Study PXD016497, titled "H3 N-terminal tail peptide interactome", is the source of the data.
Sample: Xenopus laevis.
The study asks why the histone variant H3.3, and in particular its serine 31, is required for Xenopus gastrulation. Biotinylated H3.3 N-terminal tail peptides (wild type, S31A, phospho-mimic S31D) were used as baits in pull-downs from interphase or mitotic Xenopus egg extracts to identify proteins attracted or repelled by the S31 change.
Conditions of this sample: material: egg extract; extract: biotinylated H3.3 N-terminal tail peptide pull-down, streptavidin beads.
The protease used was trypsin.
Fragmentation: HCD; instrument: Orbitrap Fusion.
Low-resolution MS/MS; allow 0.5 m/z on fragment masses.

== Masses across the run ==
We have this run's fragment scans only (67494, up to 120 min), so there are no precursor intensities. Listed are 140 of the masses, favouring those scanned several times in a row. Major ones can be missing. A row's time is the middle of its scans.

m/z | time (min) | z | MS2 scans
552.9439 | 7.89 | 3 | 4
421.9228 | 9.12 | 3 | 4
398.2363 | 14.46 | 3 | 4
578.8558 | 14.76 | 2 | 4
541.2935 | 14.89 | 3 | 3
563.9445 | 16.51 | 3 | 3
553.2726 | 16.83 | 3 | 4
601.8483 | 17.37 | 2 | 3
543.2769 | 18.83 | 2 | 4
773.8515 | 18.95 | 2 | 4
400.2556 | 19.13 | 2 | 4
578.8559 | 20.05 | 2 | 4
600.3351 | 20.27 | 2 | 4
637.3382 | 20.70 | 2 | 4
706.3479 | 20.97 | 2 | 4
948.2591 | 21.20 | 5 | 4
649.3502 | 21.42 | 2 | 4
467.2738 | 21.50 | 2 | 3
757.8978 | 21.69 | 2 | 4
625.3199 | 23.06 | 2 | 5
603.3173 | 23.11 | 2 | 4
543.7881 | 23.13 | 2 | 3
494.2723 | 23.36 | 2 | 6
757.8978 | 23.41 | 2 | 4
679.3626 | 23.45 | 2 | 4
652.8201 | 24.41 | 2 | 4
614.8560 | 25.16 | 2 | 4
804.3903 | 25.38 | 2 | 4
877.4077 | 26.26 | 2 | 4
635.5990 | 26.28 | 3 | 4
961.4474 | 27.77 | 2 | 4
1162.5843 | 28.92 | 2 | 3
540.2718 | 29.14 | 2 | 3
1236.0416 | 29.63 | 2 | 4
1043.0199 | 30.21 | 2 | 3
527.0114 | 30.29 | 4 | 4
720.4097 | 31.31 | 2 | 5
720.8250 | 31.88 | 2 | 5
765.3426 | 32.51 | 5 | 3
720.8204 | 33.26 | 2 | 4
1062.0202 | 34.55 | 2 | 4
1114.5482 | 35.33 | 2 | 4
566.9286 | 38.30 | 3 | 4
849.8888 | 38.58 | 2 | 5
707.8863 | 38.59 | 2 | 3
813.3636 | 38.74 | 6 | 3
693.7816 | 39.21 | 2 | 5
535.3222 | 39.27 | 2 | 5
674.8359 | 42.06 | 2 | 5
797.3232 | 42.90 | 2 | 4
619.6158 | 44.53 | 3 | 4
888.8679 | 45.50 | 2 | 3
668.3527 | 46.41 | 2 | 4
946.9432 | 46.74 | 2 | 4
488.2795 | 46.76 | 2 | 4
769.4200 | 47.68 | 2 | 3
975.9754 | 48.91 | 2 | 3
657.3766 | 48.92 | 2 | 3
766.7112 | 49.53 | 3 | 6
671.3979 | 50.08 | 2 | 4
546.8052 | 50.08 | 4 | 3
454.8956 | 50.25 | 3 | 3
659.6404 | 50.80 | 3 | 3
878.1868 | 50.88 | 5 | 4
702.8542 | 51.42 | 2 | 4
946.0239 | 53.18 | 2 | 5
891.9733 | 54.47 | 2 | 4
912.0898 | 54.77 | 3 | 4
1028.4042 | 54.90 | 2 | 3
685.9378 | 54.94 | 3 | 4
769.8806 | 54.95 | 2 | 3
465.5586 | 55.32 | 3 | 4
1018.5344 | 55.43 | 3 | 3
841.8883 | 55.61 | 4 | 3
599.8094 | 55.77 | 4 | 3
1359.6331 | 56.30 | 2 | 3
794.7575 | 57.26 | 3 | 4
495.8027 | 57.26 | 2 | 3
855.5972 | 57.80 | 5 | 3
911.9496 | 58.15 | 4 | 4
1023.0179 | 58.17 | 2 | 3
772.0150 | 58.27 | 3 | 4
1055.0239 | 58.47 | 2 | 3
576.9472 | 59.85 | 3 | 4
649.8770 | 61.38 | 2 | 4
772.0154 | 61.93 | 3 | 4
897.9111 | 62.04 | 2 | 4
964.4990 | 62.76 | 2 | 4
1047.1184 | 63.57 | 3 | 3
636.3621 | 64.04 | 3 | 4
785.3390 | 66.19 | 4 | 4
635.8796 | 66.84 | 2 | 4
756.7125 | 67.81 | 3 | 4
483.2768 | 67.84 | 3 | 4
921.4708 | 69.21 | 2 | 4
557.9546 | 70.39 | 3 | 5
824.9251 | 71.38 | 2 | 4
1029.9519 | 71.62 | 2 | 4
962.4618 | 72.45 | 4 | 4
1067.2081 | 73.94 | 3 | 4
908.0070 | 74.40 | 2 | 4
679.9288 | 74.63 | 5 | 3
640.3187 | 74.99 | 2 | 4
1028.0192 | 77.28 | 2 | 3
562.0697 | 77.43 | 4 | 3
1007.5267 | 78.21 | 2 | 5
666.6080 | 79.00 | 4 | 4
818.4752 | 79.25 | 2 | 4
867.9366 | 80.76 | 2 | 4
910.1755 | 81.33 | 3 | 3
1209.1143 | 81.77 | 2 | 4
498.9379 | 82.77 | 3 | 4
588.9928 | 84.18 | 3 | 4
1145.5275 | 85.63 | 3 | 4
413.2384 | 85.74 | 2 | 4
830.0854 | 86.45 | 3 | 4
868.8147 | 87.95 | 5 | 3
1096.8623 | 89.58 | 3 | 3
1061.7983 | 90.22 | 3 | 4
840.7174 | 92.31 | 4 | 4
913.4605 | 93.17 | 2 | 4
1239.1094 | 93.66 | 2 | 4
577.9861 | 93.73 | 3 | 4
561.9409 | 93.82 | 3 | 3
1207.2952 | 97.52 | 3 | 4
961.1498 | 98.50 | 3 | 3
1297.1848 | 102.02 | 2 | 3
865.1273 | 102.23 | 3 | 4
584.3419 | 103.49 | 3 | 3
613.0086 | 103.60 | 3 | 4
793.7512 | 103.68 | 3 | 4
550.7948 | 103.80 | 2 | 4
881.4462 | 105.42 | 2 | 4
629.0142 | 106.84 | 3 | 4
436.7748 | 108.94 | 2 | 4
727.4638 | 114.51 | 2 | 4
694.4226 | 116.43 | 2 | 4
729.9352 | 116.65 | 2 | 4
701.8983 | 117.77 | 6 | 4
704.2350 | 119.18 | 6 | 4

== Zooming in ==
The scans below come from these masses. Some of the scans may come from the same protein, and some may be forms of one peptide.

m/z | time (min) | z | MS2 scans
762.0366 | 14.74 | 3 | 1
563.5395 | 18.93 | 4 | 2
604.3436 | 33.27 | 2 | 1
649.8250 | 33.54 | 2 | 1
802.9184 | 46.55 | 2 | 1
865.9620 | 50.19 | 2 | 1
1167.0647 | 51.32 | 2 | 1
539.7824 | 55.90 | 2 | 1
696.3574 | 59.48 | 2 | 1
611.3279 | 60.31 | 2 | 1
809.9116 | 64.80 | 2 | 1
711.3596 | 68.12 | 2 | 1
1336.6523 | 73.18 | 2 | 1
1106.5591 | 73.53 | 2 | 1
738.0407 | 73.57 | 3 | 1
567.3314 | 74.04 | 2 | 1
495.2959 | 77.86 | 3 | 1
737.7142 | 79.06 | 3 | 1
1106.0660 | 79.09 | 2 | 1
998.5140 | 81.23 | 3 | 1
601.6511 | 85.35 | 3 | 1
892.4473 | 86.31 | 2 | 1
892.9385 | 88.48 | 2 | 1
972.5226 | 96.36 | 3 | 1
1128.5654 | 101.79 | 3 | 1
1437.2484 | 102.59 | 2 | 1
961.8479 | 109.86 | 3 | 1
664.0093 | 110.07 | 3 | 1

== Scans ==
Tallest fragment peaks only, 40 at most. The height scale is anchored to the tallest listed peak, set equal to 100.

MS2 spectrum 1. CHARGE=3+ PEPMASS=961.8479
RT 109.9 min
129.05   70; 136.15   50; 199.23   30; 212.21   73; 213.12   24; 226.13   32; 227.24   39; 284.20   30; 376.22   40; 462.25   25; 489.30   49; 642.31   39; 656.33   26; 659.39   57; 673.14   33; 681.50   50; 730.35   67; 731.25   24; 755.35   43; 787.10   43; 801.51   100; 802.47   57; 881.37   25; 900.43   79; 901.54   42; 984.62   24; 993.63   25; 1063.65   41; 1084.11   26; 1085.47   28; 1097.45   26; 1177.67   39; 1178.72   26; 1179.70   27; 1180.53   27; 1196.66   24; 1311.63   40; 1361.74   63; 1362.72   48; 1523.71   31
Ions assigned:
  129.05 y1-H2O
  136.15 imm. Y
  199.23 a2
  227.24 b2
  284.20 b3
  376.22 y3
  489.30 y4
  656.33 b7
  659.39 y6
  681.50 y13^2+
  730.35 y7
  731.25 y7 isotope
  755.35 b8
  787.10 y15^2+
  801.51 y8
  802.47 y8 isotope
  900.43 y9
  901.54 y9 isotope
  1063.65 y10
  1097.45 b11
  1177.67 y11
  1178.72 y11 isotope
  1179.70 b12-NH3
  1196.66 b12
  1311.63 b13
  1361.74 y13
  1362.72 y13 isotope
Leading candidate: LIGFGPAVLDNVDPNPSNYVAAGIIQTK (confidence 99%)
Source protein: a variant or close relative of AP-2 complex subunit alpha (ap2a1.L, A0A1L8FNQ2)

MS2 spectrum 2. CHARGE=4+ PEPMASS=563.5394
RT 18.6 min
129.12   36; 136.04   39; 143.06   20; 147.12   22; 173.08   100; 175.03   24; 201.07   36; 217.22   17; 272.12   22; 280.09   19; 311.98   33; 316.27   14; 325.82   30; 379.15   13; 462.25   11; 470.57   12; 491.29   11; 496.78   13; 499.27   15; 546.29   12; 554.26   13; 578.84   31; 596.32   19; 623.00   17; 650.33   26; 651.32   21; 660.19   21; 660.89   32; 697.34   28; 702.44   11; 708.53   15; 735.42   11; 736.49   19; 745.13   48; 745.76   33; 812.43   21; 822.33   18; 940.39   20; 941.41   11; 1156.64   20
Ions assigned:
  129.12 y1-H2O
  147.12 y1
  325.82 b6^2+
  596.32 b11^2+
  623.00 y12^2+
  650.33 b6
  702.44 b20^3+ or y20-H2O^3+
  708.53 y20^3+
  735.42 y7
  745.13 y14^2+
  822.33 y8
Leading candidate: KPVSTHLPFALTHSSAGDEEK (confidence 90%)
Source protein: Dehydrogenase/reductase (SDR family) member 12 (XELAEV_18013669mg, A0A974DQB8)

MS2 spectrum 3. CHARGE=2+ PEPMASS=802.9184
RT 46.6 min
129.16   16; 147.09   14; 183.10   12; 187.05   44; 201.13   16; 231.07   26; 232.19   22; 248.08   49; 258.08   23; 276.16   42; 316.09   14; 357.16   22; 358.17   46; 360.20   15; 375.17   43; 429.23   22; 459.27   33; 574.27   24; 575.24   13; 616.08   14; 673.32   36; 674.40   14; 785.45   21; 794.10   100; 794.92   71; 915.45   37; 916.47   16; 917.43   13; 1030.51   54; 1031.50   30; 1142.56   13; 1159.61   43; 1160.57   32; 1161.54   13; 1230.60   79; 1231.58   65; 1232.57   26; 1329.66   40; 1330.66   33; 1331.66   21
Ions assigned:
  248.08 a2
  258.08 b2-H2O
  276.16 b2
  357.16 b3-H2O
  358.17 b3-NH3
  360.20 y3
  375.17 b3
  429.23 b4-NH3
  459.27 y4
  574.27 y5
  575.24 b5
  616.08 y11^2+
  673.32 y6
  674.40 y6 isotope
  785.45 b7-H2O or y7-NH3
  794.10 parent-H2O^2+
  915.45 y8
  916.47 y8 isotope
  1030.51 y9
  1031.50 b9
  1142.56 y10-NH3
  1159.61 y10
  1160.57 y10 isotope
  1230.60 y11
  1231.58 y11 isotope
  1329.66 y12
  1330.66 y12 isotope
Leading candidate: QFVAEDLEVDVKGR (confidence 99%)
Source protein: Dehydrogenase/reductase (SDR family) member 12 (XELAEV_18013669mg, A0A974DQB8)

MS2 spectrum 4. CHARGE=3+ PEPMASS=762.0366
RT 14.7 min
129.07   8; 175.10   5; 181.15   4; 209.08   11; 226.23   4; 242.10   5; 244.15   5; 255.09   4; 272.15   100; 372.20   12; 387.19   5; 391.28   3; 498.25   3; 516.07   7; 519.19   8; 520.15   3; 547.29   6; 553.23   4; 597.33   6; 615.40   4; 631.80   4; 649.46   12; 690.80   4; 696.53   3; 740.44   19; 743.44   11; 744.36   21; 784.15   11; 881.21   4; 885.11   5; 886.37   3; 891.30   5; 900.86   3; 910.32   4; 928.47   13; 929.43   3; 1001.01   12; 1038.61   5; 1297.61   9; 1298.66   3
Ions assigned:
  175.10 y1
  181.15 a2
  209.08 b2
  553.23 b6-H2O
  649.46 y12^2+
  690.80 y13-H2O^2+
  784.15 y15^2+
  886.37 b9
  900.86 y17^2+
  910.32 y8-H2O
  928.47 y8
  929.43 y8 isotope
  1038.61 y20^2+
  1297.61 y12
  1298.66 y12 isotope
Leading candidate: HASSTSFPATPNSAPKEDLNGR (confidence 90%)
Source protein: a variant or close relative of Glutaredoxin-3 (XELAEV_18034570mg, A0A974CER5)

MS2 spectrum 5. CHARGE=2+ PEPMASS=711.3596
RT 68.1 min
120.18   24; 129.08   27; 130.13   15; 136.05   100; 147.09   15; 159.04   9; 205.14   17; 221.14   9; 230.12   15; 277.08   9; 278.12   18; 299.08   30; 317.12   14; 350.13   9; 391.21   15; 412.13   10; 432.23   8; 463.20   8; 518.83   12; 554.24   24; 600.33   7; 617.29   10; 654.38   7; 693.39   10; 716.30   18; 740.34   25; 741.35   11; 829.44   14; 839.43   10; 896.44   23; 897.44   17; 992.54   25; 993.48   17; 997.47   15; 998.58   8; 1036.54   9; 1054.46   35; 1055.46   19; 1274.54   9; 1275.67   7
Ions assigned:
  129.08 y1-H2O
  136.05 imm. Y
  147.09 y1
  205.14 b2
  278.12 y2
  350.13 b3-H2O
  391.21 y3
  518.83 y10-H2O^2+
  554.24 y4
  600.33 y11-H2O^2+
  654.38 a7
  740.34 y6
  741.35 y6 isotope
  839.43 y7
  896.44 y8
  897.44 y8 isotope
  997.47 y9
  998.58 y9 isotope
  1036.54 y10-H2O
  1054.46 y10
  1055.46 y10 isotope
  1274.54 y12
Leading candidate: FGYGTGVSVYLMK (confidence 99%)
Source protein: LOC496340 protein (pbk.L, Q5HZP5)

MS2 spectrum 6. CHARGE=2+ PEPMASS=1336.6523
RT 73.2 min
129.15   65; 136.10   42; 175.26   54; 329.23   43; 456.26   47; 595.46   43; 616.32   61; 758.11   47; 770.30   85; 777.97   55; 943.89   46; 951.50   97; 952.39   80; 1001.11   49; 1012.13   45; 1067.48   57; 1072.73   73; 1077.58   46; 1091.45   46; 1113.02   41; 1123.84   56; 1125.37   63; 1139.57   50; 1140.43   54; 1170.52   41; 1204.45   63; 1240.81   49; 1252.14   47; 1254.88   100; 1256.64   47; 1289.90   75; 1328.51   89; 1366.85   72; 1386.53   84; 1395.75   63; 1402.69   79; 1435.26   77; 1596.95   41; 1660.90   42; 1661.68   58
Ions assigned:
  136.10 imm. Y
  175.26 y1
  616.32 y5
  770.30 b7
  1072.73 y19^2+
  1139.57 y10
  1170.52 b11
  1660.90 y15
Leading candidate: LNVSDLQLETGTFDGTMAYAQNKR (confidence 90%)
Source protein: Dehydrogenase/reductase (SDR family) member 12 (XELAEV_18013669mg, A0A974DQB8)

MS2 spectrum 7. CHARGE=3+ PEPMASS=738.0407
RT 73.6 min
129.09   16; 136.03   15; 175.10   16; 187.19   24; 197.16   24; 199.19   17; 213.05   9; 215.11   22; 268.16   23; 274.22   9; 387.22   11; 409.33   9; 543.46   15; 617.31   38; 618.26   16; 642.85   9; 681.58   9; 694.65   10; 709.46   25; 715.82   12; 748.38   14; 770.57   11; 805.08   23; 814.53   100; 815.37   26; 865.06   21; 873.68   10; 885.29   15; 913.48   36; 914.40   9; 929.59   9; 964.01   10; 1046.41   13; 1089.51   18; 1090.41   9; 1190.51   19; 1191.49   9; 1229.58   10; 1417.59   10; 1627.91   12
Ions assigned:
  175.10 y1
  187.19 a2
  197.16 b2-H2O
  215.11 b2
  268.16 b3-H2O
  387.22 b4
  543.46 y15^3+
  617.31 y5
  618.26 y5 isotope
  709.46 y13^2+
  748.38 y6
  814.53 y15^2+
  865.06 y16^2+
  885.29 y7
  913.48 y17^2+
  964.01 y18^2+
  1089.51 y9
  1090.41 y9 isotope
  1190.51 y10
  1191.49 y10 isotope
  1417.59 y13
  1627.91 y15
Leading candidate: LTATPTPLGGLTGFHMPTEDR (confidence 99%)
Source protein: Splicing factor 3B subunit 1 (sf3b1, O57683)

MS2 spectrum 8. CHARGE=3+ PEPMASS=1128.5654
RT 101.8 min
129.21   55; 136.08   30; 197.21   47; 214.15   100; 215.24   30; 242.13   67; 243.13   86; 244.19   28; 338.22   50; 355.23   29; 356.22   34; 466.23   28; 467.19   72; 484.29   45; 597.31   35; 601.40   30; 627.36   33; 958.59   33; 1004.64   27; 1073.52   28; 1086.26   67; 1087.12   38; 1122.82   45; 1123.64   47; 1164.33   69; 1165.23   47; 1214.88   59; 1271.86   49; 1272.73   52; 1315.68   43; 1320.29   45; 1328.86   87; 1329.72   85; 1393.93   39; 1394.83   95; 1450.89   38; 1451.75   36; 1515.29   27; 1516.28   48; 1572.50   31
Ions assigned:
  129.21 y1-H2O
  136.08 imm. Y
  214.15 a2
  242.13 b2
  338.22 b3-NH3
  355.23 b3
  466.23 b4-H2O
  484.29 b4
  597.31 b5
  601.40 y5
  958.59 y8
  1004.64 y26-H2O^3+
  1073.52 y9
  1086.26 y18^2+
  1122.82 parent-H2O^3+
  1164.33 y20^2+
  1214.88 y21^2+
  1271.86 y22^2+
  1315.68 y11
  1328.86 y23^2+
  1393.93 y24^2+
  1450.89 y25^2+
  1515.29 y26^2+
Leading candidate: QILELMNNTGVSYETFDILEDEEVRQGLK (confidence 90%)
Source protein: Glutaredoxin-3 (XELAEV_18034570mg, A0A974CER5)

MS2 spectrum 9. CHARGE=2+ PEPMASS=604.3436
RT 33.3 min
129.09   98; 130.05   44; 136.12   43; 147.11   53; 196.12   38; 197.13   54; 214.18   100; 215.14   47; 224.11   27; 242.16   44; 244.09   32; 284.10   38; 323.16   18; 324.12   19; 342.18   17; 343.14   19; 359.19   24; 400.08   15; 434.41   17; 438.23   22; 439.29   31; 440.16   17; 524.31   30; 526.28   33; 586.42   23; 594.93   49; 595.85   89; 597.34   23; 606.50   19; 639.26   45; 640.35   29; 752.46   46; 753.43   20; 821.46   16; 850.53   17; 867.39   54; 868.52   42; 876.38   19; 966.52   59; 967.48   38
Ions assigned:
  129.09 y1-H2O
  147.11 y1
  214.18 a2
  224.11 b2-H2O
  242.16 b2
  284.10 y2
  323.16 b3-H2O
  324.12 b3-NH3
  434.41 y7^2+
  438.23 b4-H2O
  439.29 b4-NH3
  526.28 y4
  639.26 y5
  752.46 y6
  753.43 y6 isotope
  850.53 y7-NH3
  867.39 y7
  966.52 y8
  967.48 y8 isotope
Leading candidate: QIVDILNQHK (confidence 99%)
Source protein: Glutaredoxin-3 (XELAEV_18034570mg, A0A974CER5)

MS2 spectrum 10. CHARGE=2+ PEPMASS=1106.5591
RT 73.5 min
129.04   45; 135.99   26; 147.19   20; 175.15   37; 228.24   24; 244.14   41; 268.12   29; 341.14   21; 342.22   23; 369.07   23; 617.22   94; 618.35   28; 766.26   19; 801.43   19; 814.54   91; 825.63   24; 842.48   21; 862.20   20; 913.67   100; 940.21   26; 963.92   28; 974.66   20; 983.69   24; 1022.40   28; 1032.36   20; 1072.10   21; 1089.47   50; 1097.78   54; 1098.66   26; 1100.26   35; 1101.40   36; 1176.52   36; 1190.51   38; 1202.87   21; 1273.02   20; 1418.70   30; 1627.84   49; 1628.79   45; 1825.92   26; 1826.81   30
Same neutral mass as scan 7, at another charge and at about the same time. Shared peaks include scan 7's y1, y5, y9, y10, y15, y15^2+, y17^2+ and y18^2+.
Ions assigned:
  175.15 y1
  268.12 b3-H2O
  369.07 b4-H2O
  617.22 y5
  618.35 y5 isotope
  766.26 y14^2+
  814.54 y15^2+
  913.67 y17^2+
  963.92 y18^2+
  1032.36 y8
  1089.47 y9
  1097.78 parent-H2O^2+
  1190.51 y10
  1627.84 y15
  1628.79 y15 isotope
  1825.92 y17
  1826.81 y17 isotope
Leading candidate: LTATPTPLGGLTGFHMPTEDR (confidence 90%)
Source protein: Splicing factor 3B subunit 1 (sf3b1, O57683)

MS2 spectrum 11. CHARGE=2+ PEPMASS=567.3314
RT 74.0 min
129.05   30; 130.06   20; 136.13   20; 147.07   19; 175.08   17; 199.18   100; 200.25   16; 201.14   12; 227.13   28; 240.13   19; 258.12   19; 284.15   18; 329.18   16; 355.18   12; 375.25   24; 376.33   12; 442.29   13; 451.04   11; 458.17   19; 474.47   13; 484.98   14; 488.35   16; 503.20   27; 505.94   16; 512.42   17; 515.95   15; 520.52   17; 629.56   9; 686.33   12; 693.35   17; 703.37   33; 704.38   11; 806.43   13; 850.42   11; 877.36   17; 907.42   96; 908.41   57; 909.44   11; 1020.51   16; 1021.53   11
Ions assigned:
  129.05 y1-H2O
  147.07 y1
  199.18 a2
  227.13 b2
  284.15 b3
  375.25 y3
  488.35 y4
  686.33 y7-NH3
  703.37 y7
  704.38 y7 isotope
  850.42 y8
  907.42 y9
  908.41 y9 isotope
  1020.51 y10
  1021.53 y10 isotope
Leading candidate: LLGFGSALLDK (confidence 99%)
Source protein: AP-2 complex subunit alpha (ap2a1.L, A0A1L8FNQ2)

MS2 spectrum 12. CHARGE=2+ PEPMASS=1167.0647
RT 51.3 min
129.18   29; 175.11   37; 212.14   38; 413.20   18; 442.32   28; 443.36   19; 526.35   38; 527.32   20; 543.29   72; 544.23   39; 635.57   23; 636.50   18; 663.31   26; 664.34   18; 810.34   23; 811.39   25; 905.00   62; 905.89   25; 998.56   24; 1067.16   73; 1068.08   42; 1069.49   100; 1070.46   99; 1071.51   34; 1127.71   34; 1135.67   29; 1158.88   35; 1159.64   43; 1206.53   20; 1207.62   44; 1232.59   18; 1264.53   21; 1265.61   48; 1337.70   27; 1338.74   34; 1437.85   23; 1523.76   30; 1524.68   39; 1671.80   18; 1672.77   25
Ions assigned:
  175.11 y1
  413.20 b4
  442.32 y4
  526.35 b5
  543.29 y5
  663.31 b6
  810.34 b7
  1069.49 y10
  1127.71 b10
  1158.88 parent-NH3^2+
  1206.53 y11
  1264.53 b11
  1337.70 y12
  1523.76 y14
Leading candidate: SNPNIHFSVMHPGWADTPAVR (confidence 99%)
Source protein: Dehydrogenase/reductase (SDR family) member 12 (XELAEV_18013669mg, A0A974DQB8)

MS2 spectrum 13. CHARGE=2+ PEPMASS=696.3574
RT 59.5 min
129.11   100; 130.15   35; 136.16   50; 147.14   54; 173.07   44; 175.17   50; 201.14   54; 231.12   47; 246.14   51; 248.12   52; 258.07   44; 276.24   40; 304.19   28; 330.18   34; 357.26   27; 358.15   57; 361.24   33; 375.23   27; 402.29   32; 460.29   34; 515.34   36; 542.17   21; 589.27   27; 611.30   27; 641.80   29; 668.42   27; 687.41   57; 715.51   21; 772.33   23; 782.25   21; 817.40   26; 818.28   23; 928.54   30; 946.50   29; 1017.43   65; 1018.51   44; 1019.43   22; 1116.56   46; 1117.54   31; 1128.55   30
Against scan 3, this peptide measures about 213.12 Da lighter. The peaks in common include that scan's b2 and b3. Shifted by that mass: that scan's y3 to 147.14 (y1 here), y4 to 246.14 (y2 here), y5 to 361.24 (y3 here), y6 to 460.29 (y4 here), y9 to 817.40 (y7 here).
Ions assigned:
  129.11 y1-H2O
  147.14 y1
  246.14 y2
  248.12 a2
  258.07 b2-H2O
  276.24 b2
  357.26 b3-H2O
  358.15 b3-NH3
  361.24 y3
  375.23 b3
  460.29 y4
  589.27 y5
  687.41 parent-H2O^2+
  817.40 y7
  928.54 y8-H2O
  946.50 y8
  1017.43 y9
  1018.51 y9 isotope
  1116.56 y10
  1117.54 y10 isotope
  1128.55 b10-H2O
Leading candidate: QFVAEDLEVDVK (confidence 99%)
Source protein: Dehydrogenase/reductase (SDR family) member 12 (XELAEV_18013669mg, A0A974DQB8)

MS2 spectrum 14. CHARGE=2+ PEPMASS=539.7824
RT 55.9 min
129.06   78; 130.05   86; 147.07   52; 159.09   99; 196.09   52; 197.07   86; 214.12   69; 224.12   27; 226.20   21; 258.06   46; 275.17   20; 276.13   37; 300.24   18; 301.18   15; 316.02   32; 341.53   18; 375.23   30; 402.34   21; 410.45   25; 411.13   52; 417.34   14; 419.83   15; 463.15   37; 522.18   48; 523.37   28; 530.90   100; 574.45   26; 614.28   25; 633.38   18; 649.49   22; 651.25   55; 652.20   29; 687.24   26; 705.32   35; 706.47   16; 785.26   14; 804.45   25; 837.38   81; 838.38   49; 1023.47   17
Ions assigned:
  129.06 y1-H2O
  147.07 y1
  159.09 imm. W
  214.12 a2
  224.12 b2-H2O
  258.06 y2-H2O
  276.13 y2
  375.23 y3
  411.13 b3-NH3
  522.18 y4
  530.90 parent-H2O^2+
  633.38 y5-H2O
  651.25 y5
  652.20 y5 isotope
  687.24 b5-NH3
  837.38 y6
  838.38 y6 isotope
Leading candidate: QIWEFVEK (confidence 99%)
Source protein: Dehydrogenase/reductase (SDR family) member 12 (XELAEV_18013669mg, A0A974DQB8)

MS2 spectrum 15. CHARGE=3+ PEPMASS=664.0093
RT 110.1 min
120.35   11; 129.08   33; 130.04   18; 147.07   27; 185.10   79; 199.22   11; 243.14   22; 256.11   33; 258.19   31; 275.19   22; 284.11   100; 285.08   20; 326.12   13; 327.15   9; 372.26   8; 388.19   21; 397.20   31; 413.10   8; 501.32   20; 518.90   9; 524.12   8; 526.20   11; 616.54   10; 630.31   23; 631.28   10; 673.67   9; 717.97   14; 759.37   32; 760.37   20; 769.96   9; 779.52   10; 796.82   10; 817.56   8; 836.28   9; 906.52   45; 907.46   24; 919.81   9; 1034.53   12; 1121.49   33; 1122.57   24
Ions assigned:
  129.08 y1-H2O
  147.07 y1
  185.10 b2
  199.22 b4^2+
  256.11 a3
  275.19 y2
  284.11 b3
  388.19 y3
  397.20 b4
  501.32 y4
  526.20 b5
  616.54 b12^2+ or y10-H2O^2+
  630.31 y5
  631.28 y5 isotope
  759.37 y6
  760.37 y6 isotope
  906.52 y7
  907.46 y7 isotope
  1034.53 y8
  1121.49 y9
  1122.57 y9 isotope
Leading candidate: (+42.01)-AAVLEAGSQSQFEELLQK (confidence 99%)
Source protein: a variant or close relative of Glutaredoxin-3 (XELAEV_18034570mg, A0A974CER5)

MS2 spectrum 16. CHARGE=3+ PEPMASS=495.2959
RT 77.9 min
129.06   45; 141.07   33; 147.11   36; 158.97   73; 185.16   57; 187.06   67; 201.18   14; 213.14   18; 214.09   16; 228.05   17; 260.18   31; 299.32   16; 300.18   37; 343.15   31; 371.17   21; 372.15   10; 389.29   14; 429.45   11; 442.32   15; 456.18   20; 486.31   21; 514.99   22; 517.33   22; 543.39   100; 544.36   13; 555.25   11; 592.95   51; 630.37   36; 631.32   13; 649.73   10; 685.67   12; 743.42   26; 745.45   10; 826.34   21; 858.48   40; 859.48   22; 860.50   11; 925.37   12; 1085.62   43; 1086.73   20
Ions assigned:
  129.06 y1-H2O
  147.11 y1
  158.97 a2
  187.06 b2
  260.18 y2
  300.18 b3
  389.29 y3
  456.18 b5
  486.31 y8^2+
  514.99 y9^2+
  517.33 y4
  543.39 y10^2+
  592.95 y11^2+
  630.37 y5
  631.32 y5 isotope
  649.73 y12^2+
  743.42 y6
  858.48 y7
  859.48 y7 isotope
  1085.62 y10
  1086.73 y10 isotope
Leading candidate: GELVGGLDILKELK (confidence 99%)
Source protein: Glutaredoxin-3 (XELAEV_18034570mg, A0A974CER5)

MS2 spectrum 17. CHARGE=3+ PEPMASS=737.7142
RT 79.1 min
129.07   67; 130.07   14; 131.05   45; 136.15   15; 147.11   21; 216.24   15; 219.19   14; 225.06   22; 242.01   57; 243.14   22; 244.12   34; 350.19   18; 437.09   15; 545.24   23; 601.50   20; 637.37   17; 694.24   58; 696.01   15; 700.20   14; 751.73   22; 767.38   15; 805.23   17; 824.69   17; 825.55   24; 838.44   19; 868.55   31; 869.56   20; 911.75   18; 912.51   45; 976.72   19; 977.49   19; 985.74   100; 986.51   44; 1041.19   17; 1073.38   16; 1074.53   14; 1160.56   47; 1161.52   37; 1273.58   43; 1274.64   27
Ions assigned:
  129.07 y1-H2O
  131.05 y2^2+
  147.11 y1
  225.06 b2-NH3
  242.01 b2
  545.24 b5-H2O
  601.50 y5
  637.37 y11^2+
  694.24 y12^2+
  700.20 y18^3+ or y6
  751.73 y13^2+
  824.69 y14^2+
  868.55 y15^2+
  911.75 y16^2+
  976.72 b17^2+ or y17-H2O^2+
  985.74 y17^2+
  1073.38 y9
  1074.53 y9 isotope
  1160.56 y10
  1161.52 y10 isotope
  1273.58 y11
  1274.64 y11 isotope
Leading candidate: IQFSSFDILSDEEVRQGLK (confidence 99%)
Source protein: Glutaredoxin-3 (XELAEV_18034570mg, A0A974CER5)

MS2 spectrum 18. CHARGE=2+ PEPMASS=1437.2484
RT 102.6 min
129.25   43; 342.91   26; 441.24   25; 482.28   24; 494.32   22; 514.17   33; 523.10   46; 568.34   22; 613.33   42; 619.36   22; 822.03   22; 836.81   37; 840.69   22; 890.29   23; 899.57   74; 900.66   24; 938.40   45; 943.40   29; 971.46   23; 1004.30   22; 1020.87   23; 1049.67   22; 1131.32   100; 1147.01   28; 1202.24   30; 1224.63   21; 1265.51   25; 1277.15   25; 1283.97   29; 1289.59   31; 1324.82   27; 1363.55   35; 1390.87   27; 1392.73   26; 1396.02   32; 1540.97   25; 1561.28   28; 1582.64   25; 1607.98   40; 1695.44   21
Ions assigned:
  129.25 y1-H2O
  441.24 y3
  514.17 b5
  613.33 b6
  899.57 y7
  900.66 y7 isotope
  938.40 b9
  1131.32 y19^2+
  1265.51 b12-NH3
Leading candidate: LEAEAVPEVSEKYEITSVPTFLFFK (confidence 60%)
Source protein: Glutaredoxin-3 (XELAEV_18034570mg, A0A974CER5), if the peptide is right

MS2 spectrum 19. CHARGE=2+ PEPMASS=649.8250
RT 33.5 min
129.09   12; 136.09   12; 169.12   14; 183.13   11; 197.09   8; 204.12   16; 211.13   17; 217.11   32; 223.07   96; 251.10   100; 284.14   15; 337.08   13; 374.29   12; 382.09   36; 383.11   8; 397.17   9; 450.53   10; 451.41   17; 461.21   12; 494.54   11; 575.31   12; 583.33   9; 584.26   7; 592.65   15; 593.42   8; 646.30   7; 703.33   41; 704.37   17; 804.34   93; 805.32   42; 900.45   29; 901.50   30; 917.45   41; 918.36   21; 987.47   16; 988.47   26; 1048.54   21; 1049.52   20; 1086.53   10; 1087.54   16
Ions assigned:
  129.09 y1-H2O
  136.09 imm. Y
  204.12 y2
  223.07 a2
  251.10 b2
  374.29 y4
  382.09 b3
  383.11 b3 isotope
  461.21 y5
  575.31 y6
  646.30 y7
  703.33 y8
  704.37 y8 isotope
  804.34 y9
  805.32 y9 isotope
  900.45 y10-NH3
  917.45 y10
  918.36 y10 isotope
  1048.54 y11
Leading candidate: SYMITGANSGIGK (confidence 99%)
Source protein: Dehydrogenase/reductase (SDR family) member 12 (XELAEV_18013669mg, A0A974DQB8)

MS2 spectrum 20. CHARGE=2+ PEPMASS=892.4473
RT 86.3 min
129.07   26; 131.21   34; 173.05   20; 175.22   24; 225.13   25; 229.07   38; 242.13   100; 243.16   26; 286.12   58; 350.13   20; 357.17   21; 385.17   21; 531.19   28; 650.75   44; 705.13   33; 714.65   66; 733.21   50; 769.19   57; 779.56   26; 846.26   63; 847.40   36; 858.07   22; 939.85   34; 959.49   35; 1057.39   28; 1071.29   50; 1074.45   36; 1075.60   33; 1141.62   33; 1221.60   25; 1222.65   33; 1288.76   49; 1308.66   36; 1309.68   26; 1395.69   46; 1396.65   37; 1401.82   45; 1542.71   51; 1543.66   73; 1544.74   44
Ions assigned:
  175.22 y1
  225.13 b2-NH3
  242.13 b2
  385.17 y3-H2O
  531.19 y4
  733.21 y6
  846.26 y7
  847.40 y7 isotope
  959.49 y8
  1057.39 y9-NH3
  1074.45 y9
  1221.60 y10
  1308.66 y11
  1309.68 y11 isotope
  1395.69 y12
  1396.65 y12 isotope
  1542.71 y13
Leading candidate: IQFSSFDILSDQEVR (confidence 99%)
Source protein: a variant or close relative of Glutaredoxin-3 (XELAEV_18034570mg, A0A974CER5)

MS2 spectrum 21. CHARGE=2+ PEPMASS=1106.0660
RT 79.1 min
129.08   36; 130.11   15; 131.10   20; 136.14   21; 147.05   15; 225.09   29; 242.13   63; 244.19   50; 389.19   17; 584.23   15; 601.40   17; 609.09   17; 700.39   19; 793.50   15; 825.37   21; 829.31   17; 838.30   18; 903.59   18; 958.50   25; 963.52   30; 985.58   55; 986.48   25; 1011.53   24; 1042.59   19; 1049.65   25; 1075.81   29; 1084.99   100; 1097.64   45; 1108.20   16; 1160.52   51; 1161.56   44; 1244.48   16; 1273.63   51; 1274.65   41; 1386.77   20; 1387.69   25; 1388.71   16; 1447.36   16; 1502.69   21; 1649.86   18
The same neutral mass as scan 17, at another charge and at about the same time. Recurring here: scan 17's b2, y1, y5, y10, y11 and y17^2+.
Ions assigned:
  129.08 y1-H2O
  147.05 y1
  225.09 b2-NH3
  242.13 b2
  389.19 b3
  584.23 y5-NH3
  601.40 y5
  700.39 y6
  825.37 b7
  829.31 y7
  958.50 y8
  985.58 y17^2+
  1049.65 y18^2+
  1160.52 y10
  1161.56 y10 isotope
  1273.63 y11
  1274.65 y11 isotope
  1386.77 y12
Leading candidate: IQFSSFDILSDEEVRQGLK (confidence 99%)
Source protein: Glutaredoxin-3 (XELAEV_18034570mg, A0A974CER5)

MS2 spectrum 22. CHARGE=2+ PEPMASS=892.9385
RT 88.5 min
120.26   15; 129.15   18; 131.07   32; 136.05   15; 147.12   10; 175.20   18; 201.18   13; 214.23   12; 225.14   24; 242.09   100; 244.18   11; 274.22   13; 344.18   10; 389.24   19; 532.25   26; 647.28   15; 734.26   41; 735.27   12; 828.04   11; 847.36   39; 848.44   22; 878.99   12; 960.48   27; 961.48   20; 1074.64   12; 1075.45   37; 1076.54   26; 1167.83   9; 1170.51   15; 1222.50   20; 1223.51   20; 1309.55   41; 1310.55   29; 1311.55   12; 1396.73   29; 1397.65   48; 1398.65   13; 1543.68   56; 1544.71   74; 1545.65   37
Against scan 21, this peptide measures about 426.25 Da lighter. Shared peaks include scan 21's b2 and b3. Shifted by that mass: that scan's y5 to 175.20 (y1 here), y6 to 274.22 (y2 here), y8 to 532.25 (y4 here), y10 to 734.26 (y6 here), y11 to 847.36 (y7 here).
Ions assigned:
  175.20 y1
  214.23 a2
  225.14 b2-NH3
  242.09 b2
  274.22 y2
  389.24 b3
  532.25 y4
  647.28 y5
  734.26 y6
  735.27 y6 isotope
  847.36 y7
  848.44 y7 isotope
  960.48 y8
  961.48 y8 isotope
  1075.45 y9
  1076.54 y9 isotope
  1222.50 y10
  1309.55 y11
  1310.55 y11 isotope
  1396.73 y12
  1543.68 y13
Leading candidate: IQFSSFDILSDEEVR (confidence 99%)
Source protein: Glutaredoxin-3 (XELAEV_18034570mg, A0A974CER5)

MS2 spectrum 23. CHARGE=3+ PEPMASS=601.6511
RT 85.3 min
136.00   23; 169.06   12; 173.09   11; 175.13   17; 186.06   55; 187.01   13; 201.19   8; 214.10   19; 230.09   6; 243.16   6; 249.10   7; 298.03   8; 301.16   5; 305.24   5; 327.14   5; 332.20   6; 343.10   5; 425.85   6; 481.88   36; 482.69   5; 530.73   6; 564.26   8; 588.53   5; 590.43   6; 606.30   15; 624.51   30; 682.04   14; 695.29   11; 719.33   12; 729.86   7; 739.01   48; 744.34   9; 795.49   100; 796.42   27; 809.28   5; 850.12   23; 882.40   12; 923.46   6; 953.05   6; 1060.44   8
Ions assigned:
  175.13 y1
  186.06 a2
  214.10 b2
  327.14 b3
  481.88 y7^2+
  624.51 y10^2+
  682.04 y11^2+
  719.33 y5-NH3
  729.86 y12-H2O^2+
  739.01 y12^2+
  795.49 y13^2+
  1060.44 y8-NH3
Leading candidate: NVINDAVDLLEFRER (confidence 99%)
Source protein: Intraflagellar transport protein 80 homolog (ift80.L, A0A1L8GAT4)

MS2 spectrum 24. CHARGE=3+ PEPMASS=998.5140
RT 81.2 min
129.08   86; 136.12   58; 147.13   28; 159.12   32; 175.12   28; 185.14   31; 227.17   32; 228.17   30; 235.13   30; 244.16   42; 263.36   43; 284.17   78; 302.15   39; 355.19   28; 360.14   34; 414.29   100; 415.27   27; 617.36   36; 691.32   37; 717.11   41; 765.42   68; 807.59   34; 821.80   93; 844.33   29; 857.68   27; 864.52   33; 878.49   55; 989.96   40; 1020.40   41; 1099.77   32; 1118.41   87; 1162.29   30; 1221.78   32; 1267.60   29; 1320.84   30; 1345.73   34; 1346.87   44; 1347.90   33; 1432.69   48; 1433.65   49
Ions assigned:
  129.08 y1-H2O
  136.12 imm. Y
  147.13 y1
  159.12 imm. W
  284.17 b3-H2O
  302.15 b3
  355.19 b4-H2O
  414.29 y4
  415.27 y4 isotope
  717.11 y13^2+
  864.52 b17-H2O^2+
  1020.40 y18^2+
  1118.41 y20^2+ or b11
  1345.73 y12
  1346.87 y25^2+
  1432.69 y13
  1433.65 y13 isotope
Leading candidate: STLAQNGSPVYSVAWSPDSEKVLYPLGK (confidence 90%)
Source protein: Intraflagellar transport protein 80 homolog (ift80.L, A0A1L8GAT4)

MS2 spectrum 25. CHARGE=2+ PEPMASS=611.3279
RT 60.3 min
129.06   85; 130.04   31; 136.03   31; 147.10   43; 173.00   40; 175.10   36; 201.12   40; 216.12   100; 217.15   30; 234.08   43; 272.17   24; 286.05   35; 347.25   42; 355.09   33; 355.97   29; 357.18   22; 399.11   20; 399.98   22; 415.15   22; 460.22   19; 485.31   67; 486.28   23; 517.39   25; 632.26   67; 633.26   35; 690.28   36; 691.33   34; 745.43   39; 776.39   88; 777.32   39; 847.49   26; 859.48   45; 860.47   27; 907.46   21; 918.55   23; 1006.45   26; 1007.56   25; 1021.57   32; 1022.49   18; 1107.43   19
Ions assigned:
  129.06 y1-H2O
  147.10 y1
  216.12 b2
  234.08 y2
  347.25 y3
  460.22 b4-NH3 or y4
  517.39 y5
  632.26 y6
  633.26 y6 isotope
  745.43 y7
  847.49 a8
  859.48 y8
  860.47 y8 isotope
  1006.45 y9
Leading candidate: TNFNIDGIISK (confidence 99%)
Source protein: PP2A B'' subunit PR48 (ppp2r3b.L, Q7T3S1)

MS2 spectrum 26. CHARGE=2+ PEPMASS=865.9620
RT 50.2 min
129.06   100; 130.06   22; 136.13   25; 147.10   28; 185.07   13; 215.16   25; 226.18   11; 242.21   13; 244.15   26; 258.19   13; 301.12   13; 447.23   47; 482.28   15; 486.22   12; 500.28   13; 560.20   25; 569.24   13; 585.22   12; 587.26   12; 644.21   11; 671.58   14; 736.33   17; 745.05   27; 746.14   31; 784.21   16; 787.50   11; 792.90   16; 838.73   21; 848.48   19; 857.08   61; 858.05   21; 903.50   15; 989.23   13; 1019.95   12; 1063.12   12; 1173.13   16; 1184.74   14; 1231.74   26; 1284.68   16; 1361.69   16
Ions assigned:
  129.06 y1-H2O
  147.10 y1
  215.16 a2
  244.15 y2-H2O
  301.12 y3-H2O
  447.23 y4
  482.28 b4-H2O
  500.28 b4
  560.20 y5
  569.24 b5-H2O
  587.26 b5
  644.21 b6
  745.05 y14^2+
  746.14 y7
  857.08 parent-H2O^2+
  1231.74 y12
  1284.68 b12
Leading candidate: ELKESGELVSVLKGDQ (confidence 99%)
Source protein: Glutaredoxin-3 (XELAEV_18034570mg, A0A974CER5)

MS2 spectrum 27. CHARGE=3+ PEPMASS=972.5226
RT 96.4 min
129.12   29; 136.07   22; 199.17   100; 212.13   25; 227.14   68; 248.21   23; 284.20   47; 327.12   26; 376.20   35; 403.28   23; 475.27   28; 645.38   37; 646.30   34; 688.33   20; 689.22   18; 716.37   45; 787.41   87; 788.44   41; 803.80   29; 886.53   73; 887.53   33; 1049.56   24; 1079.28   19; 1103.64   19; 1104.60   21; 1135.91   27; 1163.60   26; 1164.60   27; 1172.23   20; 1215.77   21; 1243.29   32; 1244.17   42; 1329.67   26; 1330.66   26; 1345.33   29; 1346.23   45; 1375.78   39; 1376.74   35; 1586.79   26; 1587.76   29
Ions assigned:
  129.12 y1-H2O
  136.07 imm. Y
  199.17 a2
  227.14 b2
  248.21 y2
  284.20 b3
  376.20 y3
  403.28 a4
  475.27 y4
  645.38 y6
  688.33 y13^2+
  716.37 y7
  787.41 y8
  788.44 y8 isotope
  886.53 y9
  887.53 y9 isotope
  1049.56 y10
  1079.28 y20^2+
  1135.91 y21^2+ or b22^2+
  1163.60 y11
  1164.60 b23^2+
  1243.29 y24^2+
  1329.67 b13
  1330.66 b13 isotope
  1345.33 y26^2+
  1375.78 y13
  1376.74 y13 isotope
  1586.79 y15
  1587.76 y15 isotope
Leading candidate: LLGFGSALLDKVDPNPDNYVAAGIVQTK (confidence 99%)
Source protein: AP-2 complex subunit alpha (ap2a1.L, A0A1L8FNQ2)

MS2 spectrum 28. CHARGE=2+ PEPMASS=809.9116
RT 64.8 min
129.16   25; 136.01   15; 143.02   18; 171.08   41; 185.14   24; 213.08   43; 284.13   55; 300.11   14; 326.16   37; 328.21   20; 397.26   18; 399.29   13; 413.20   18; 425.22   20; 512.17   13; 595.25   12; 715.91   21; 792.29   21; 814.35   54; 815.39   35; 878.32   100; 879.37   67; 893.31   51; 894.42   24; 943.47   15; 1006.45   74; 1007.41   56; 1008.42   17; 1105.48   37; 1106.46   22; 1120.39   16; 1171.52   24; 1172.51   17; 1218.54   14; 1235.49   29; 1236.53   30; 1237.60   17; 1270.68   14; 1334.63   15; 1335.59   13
Ions assigned:
  171.08 b2-H2O
  595.25 b6-H2O
  715.91 y12^2+
  792.29 y6
  893.31 y7
  894.42 y7 isotope
  1006.45 y8
  1007.41 y8 isotope
  1105.48 y9
  1106.46 y9 isotope
  1218.54 y10
Leading candidate: TSPDLVLTNEWTSR (confidence 85%); alternatively AVLVDLEPGTM(+15.99)DSVR at M+1 (confidence 10%)
Another sequence also explains some of the peaks.
Source protein: a variant or close relative of AP-2 complex subunit alpha (ap2a1.L, A0A1L8FNQ2)

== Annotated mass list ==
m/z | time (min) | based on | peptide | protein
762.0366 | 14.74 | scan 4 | HASSTSFPATPNSAPKEDLNGR | a variant or close relative of Glutaredoxin-3 (A0A974CER5)
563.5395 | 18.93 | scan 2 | KPVSTHLPFALTHSSAGDEEK | Dehydrogenase/reductase (SDR family) member 12 (A0A974DQB8)
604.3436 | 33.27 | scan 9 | QIVDILNQHK | Glutaredoxin-3 (A0A974CER5)
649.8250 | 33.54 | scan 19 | SYMITGANSGIGK | Dehydrogenase/reductase (SDR family) member 12 (A0A974DQB8)
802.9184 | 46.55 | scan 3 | QFVAEDLEVDVKGR | Dehydrogenase/reductase (SDR family) member 12 (A0A974DQB8)
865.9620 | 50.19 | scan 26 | ELKESGELVSVLKGDQ | Glutaredoxin-3 (A0A974CER5)
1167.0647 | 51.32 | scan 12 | SNPNIHFSVMHPGWADTPAVR | Dehydrogenase/reductase (SDR family) member 12 (A0A974DQB8)
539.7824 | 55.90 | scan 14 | QIWEFVEK | Dehydrogenase/reductase (SDR family) member 12 (A0A974DQB8)
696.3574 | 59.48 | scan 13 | QFVAEDLEVDVK | Dehydrogenase/reductase (SDR family) member 12 (A0A974DQB8)
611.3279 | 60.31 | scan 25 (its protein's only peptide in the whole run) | TNFNIDGIISK | ppp2r3b.L (rests on one peptide)
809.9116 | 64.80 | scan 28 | TSPDLVLTNEWTSR | a variant or close relative of ap2a1.L
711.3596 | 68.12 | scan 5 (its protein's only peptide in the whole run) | FGYGTGVSVYLMK | pbk.L (rests on one peptide)
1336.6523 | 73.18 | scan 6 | LNVSDLQLETGTFDGTMAYAQNKR | Dehydrogenase/reductase (SDR family) member 12 (A0A974DQB8)
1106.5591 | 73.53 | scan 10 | LTATPTPLGGLTGFHMPTEDR | sf3b1
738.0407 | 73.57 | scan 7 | LTATPTPLGGLTGFHMPTEDR | sf3b1
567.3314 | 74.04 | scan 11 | LLGFGSALLDK | ap2a1.L
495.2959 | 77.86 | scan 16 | GELVGGLDILKELK | Glutaredoxin-3 (A0A974CER5)
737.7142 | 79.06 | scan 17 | IQFSSFDILSDEEVRQGLK | Glutaredoxin-3 (A0A974CER5)
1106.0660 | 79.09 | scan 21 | IQFSSFDILSDEEVRQGLK | Glutaredoxin-3 (A0A974CER5)
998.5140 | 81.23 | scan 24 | STLAQNGSPVYSVAWSPDSEKVLYPLGK | ift80.L
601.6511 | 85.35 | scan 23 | NVINDAVDLLEFRER | ift80.L
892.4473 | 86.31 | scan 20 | IQFSSFDILSDQEVR | a variant or close relative of Glutaredoxin-3 (A0A974CER5)
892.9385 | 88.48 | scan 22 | IQFSSFDILSDEEVR | Glutaredoxin-3 (A0A974CER5)
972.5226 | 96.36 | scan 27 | LLGFGSALLDKVDPNPDNYVAAGIVQTK | ap2a1.L
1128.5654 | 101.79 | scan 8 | QILELMNNTGVSYETFDILEDEEVRQGLK | Glutaredoxin-3 (A0A974CER5)
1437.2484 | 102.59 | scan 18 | LEAEAVPEVSEKYEITSVPTFLFFK (uncertain) | Glutaredoxin-3 (A0A974CER5), if the peptide is right
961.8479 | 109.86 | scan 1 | LIGFGPAVLDNVDPNPSNYVAAGIIQTK | a variant or close relative of ap2a1.L
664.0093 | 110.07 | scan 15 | (+42.01)-AAVLEAGSQSQFEELLQK | a variant or close relative of Glutaredoxin-3 (A0A974CER5)

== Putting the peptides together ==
- Scans 1, 11, 27 and 28: 4 peptides of AP-2 complex subunit alpha (ap2a1.L, A0A1L8FNQ2) or of its close relatives.
- Scans 2, 3, 6, 12, 13, 14 and 19: 7 peptides of Dehydrogenase/reductase (SDR family) member 12 (XELAEV_18013669mg, A0A974DQB8). These scans cover residues 28-54, 105-112, 183-206, 218-238 and 284-304 of its 323 residues.
- Scans 4, 8, 9, 15, 16, 17, 20, 21, 22 and 26: 9 peptides of Glutaredoxin-3 (XELAEV_18034570mg, A0A974CER5) or of its close relatives. Scan 18 may belong here too.
- Scans 23 and 24: 2 peptides of Intraflagellar transport protein 80 homolog (ift80.L, A0A1L8GAT4). These scans cover residues 141-168 and 322-336 of its 779 residues.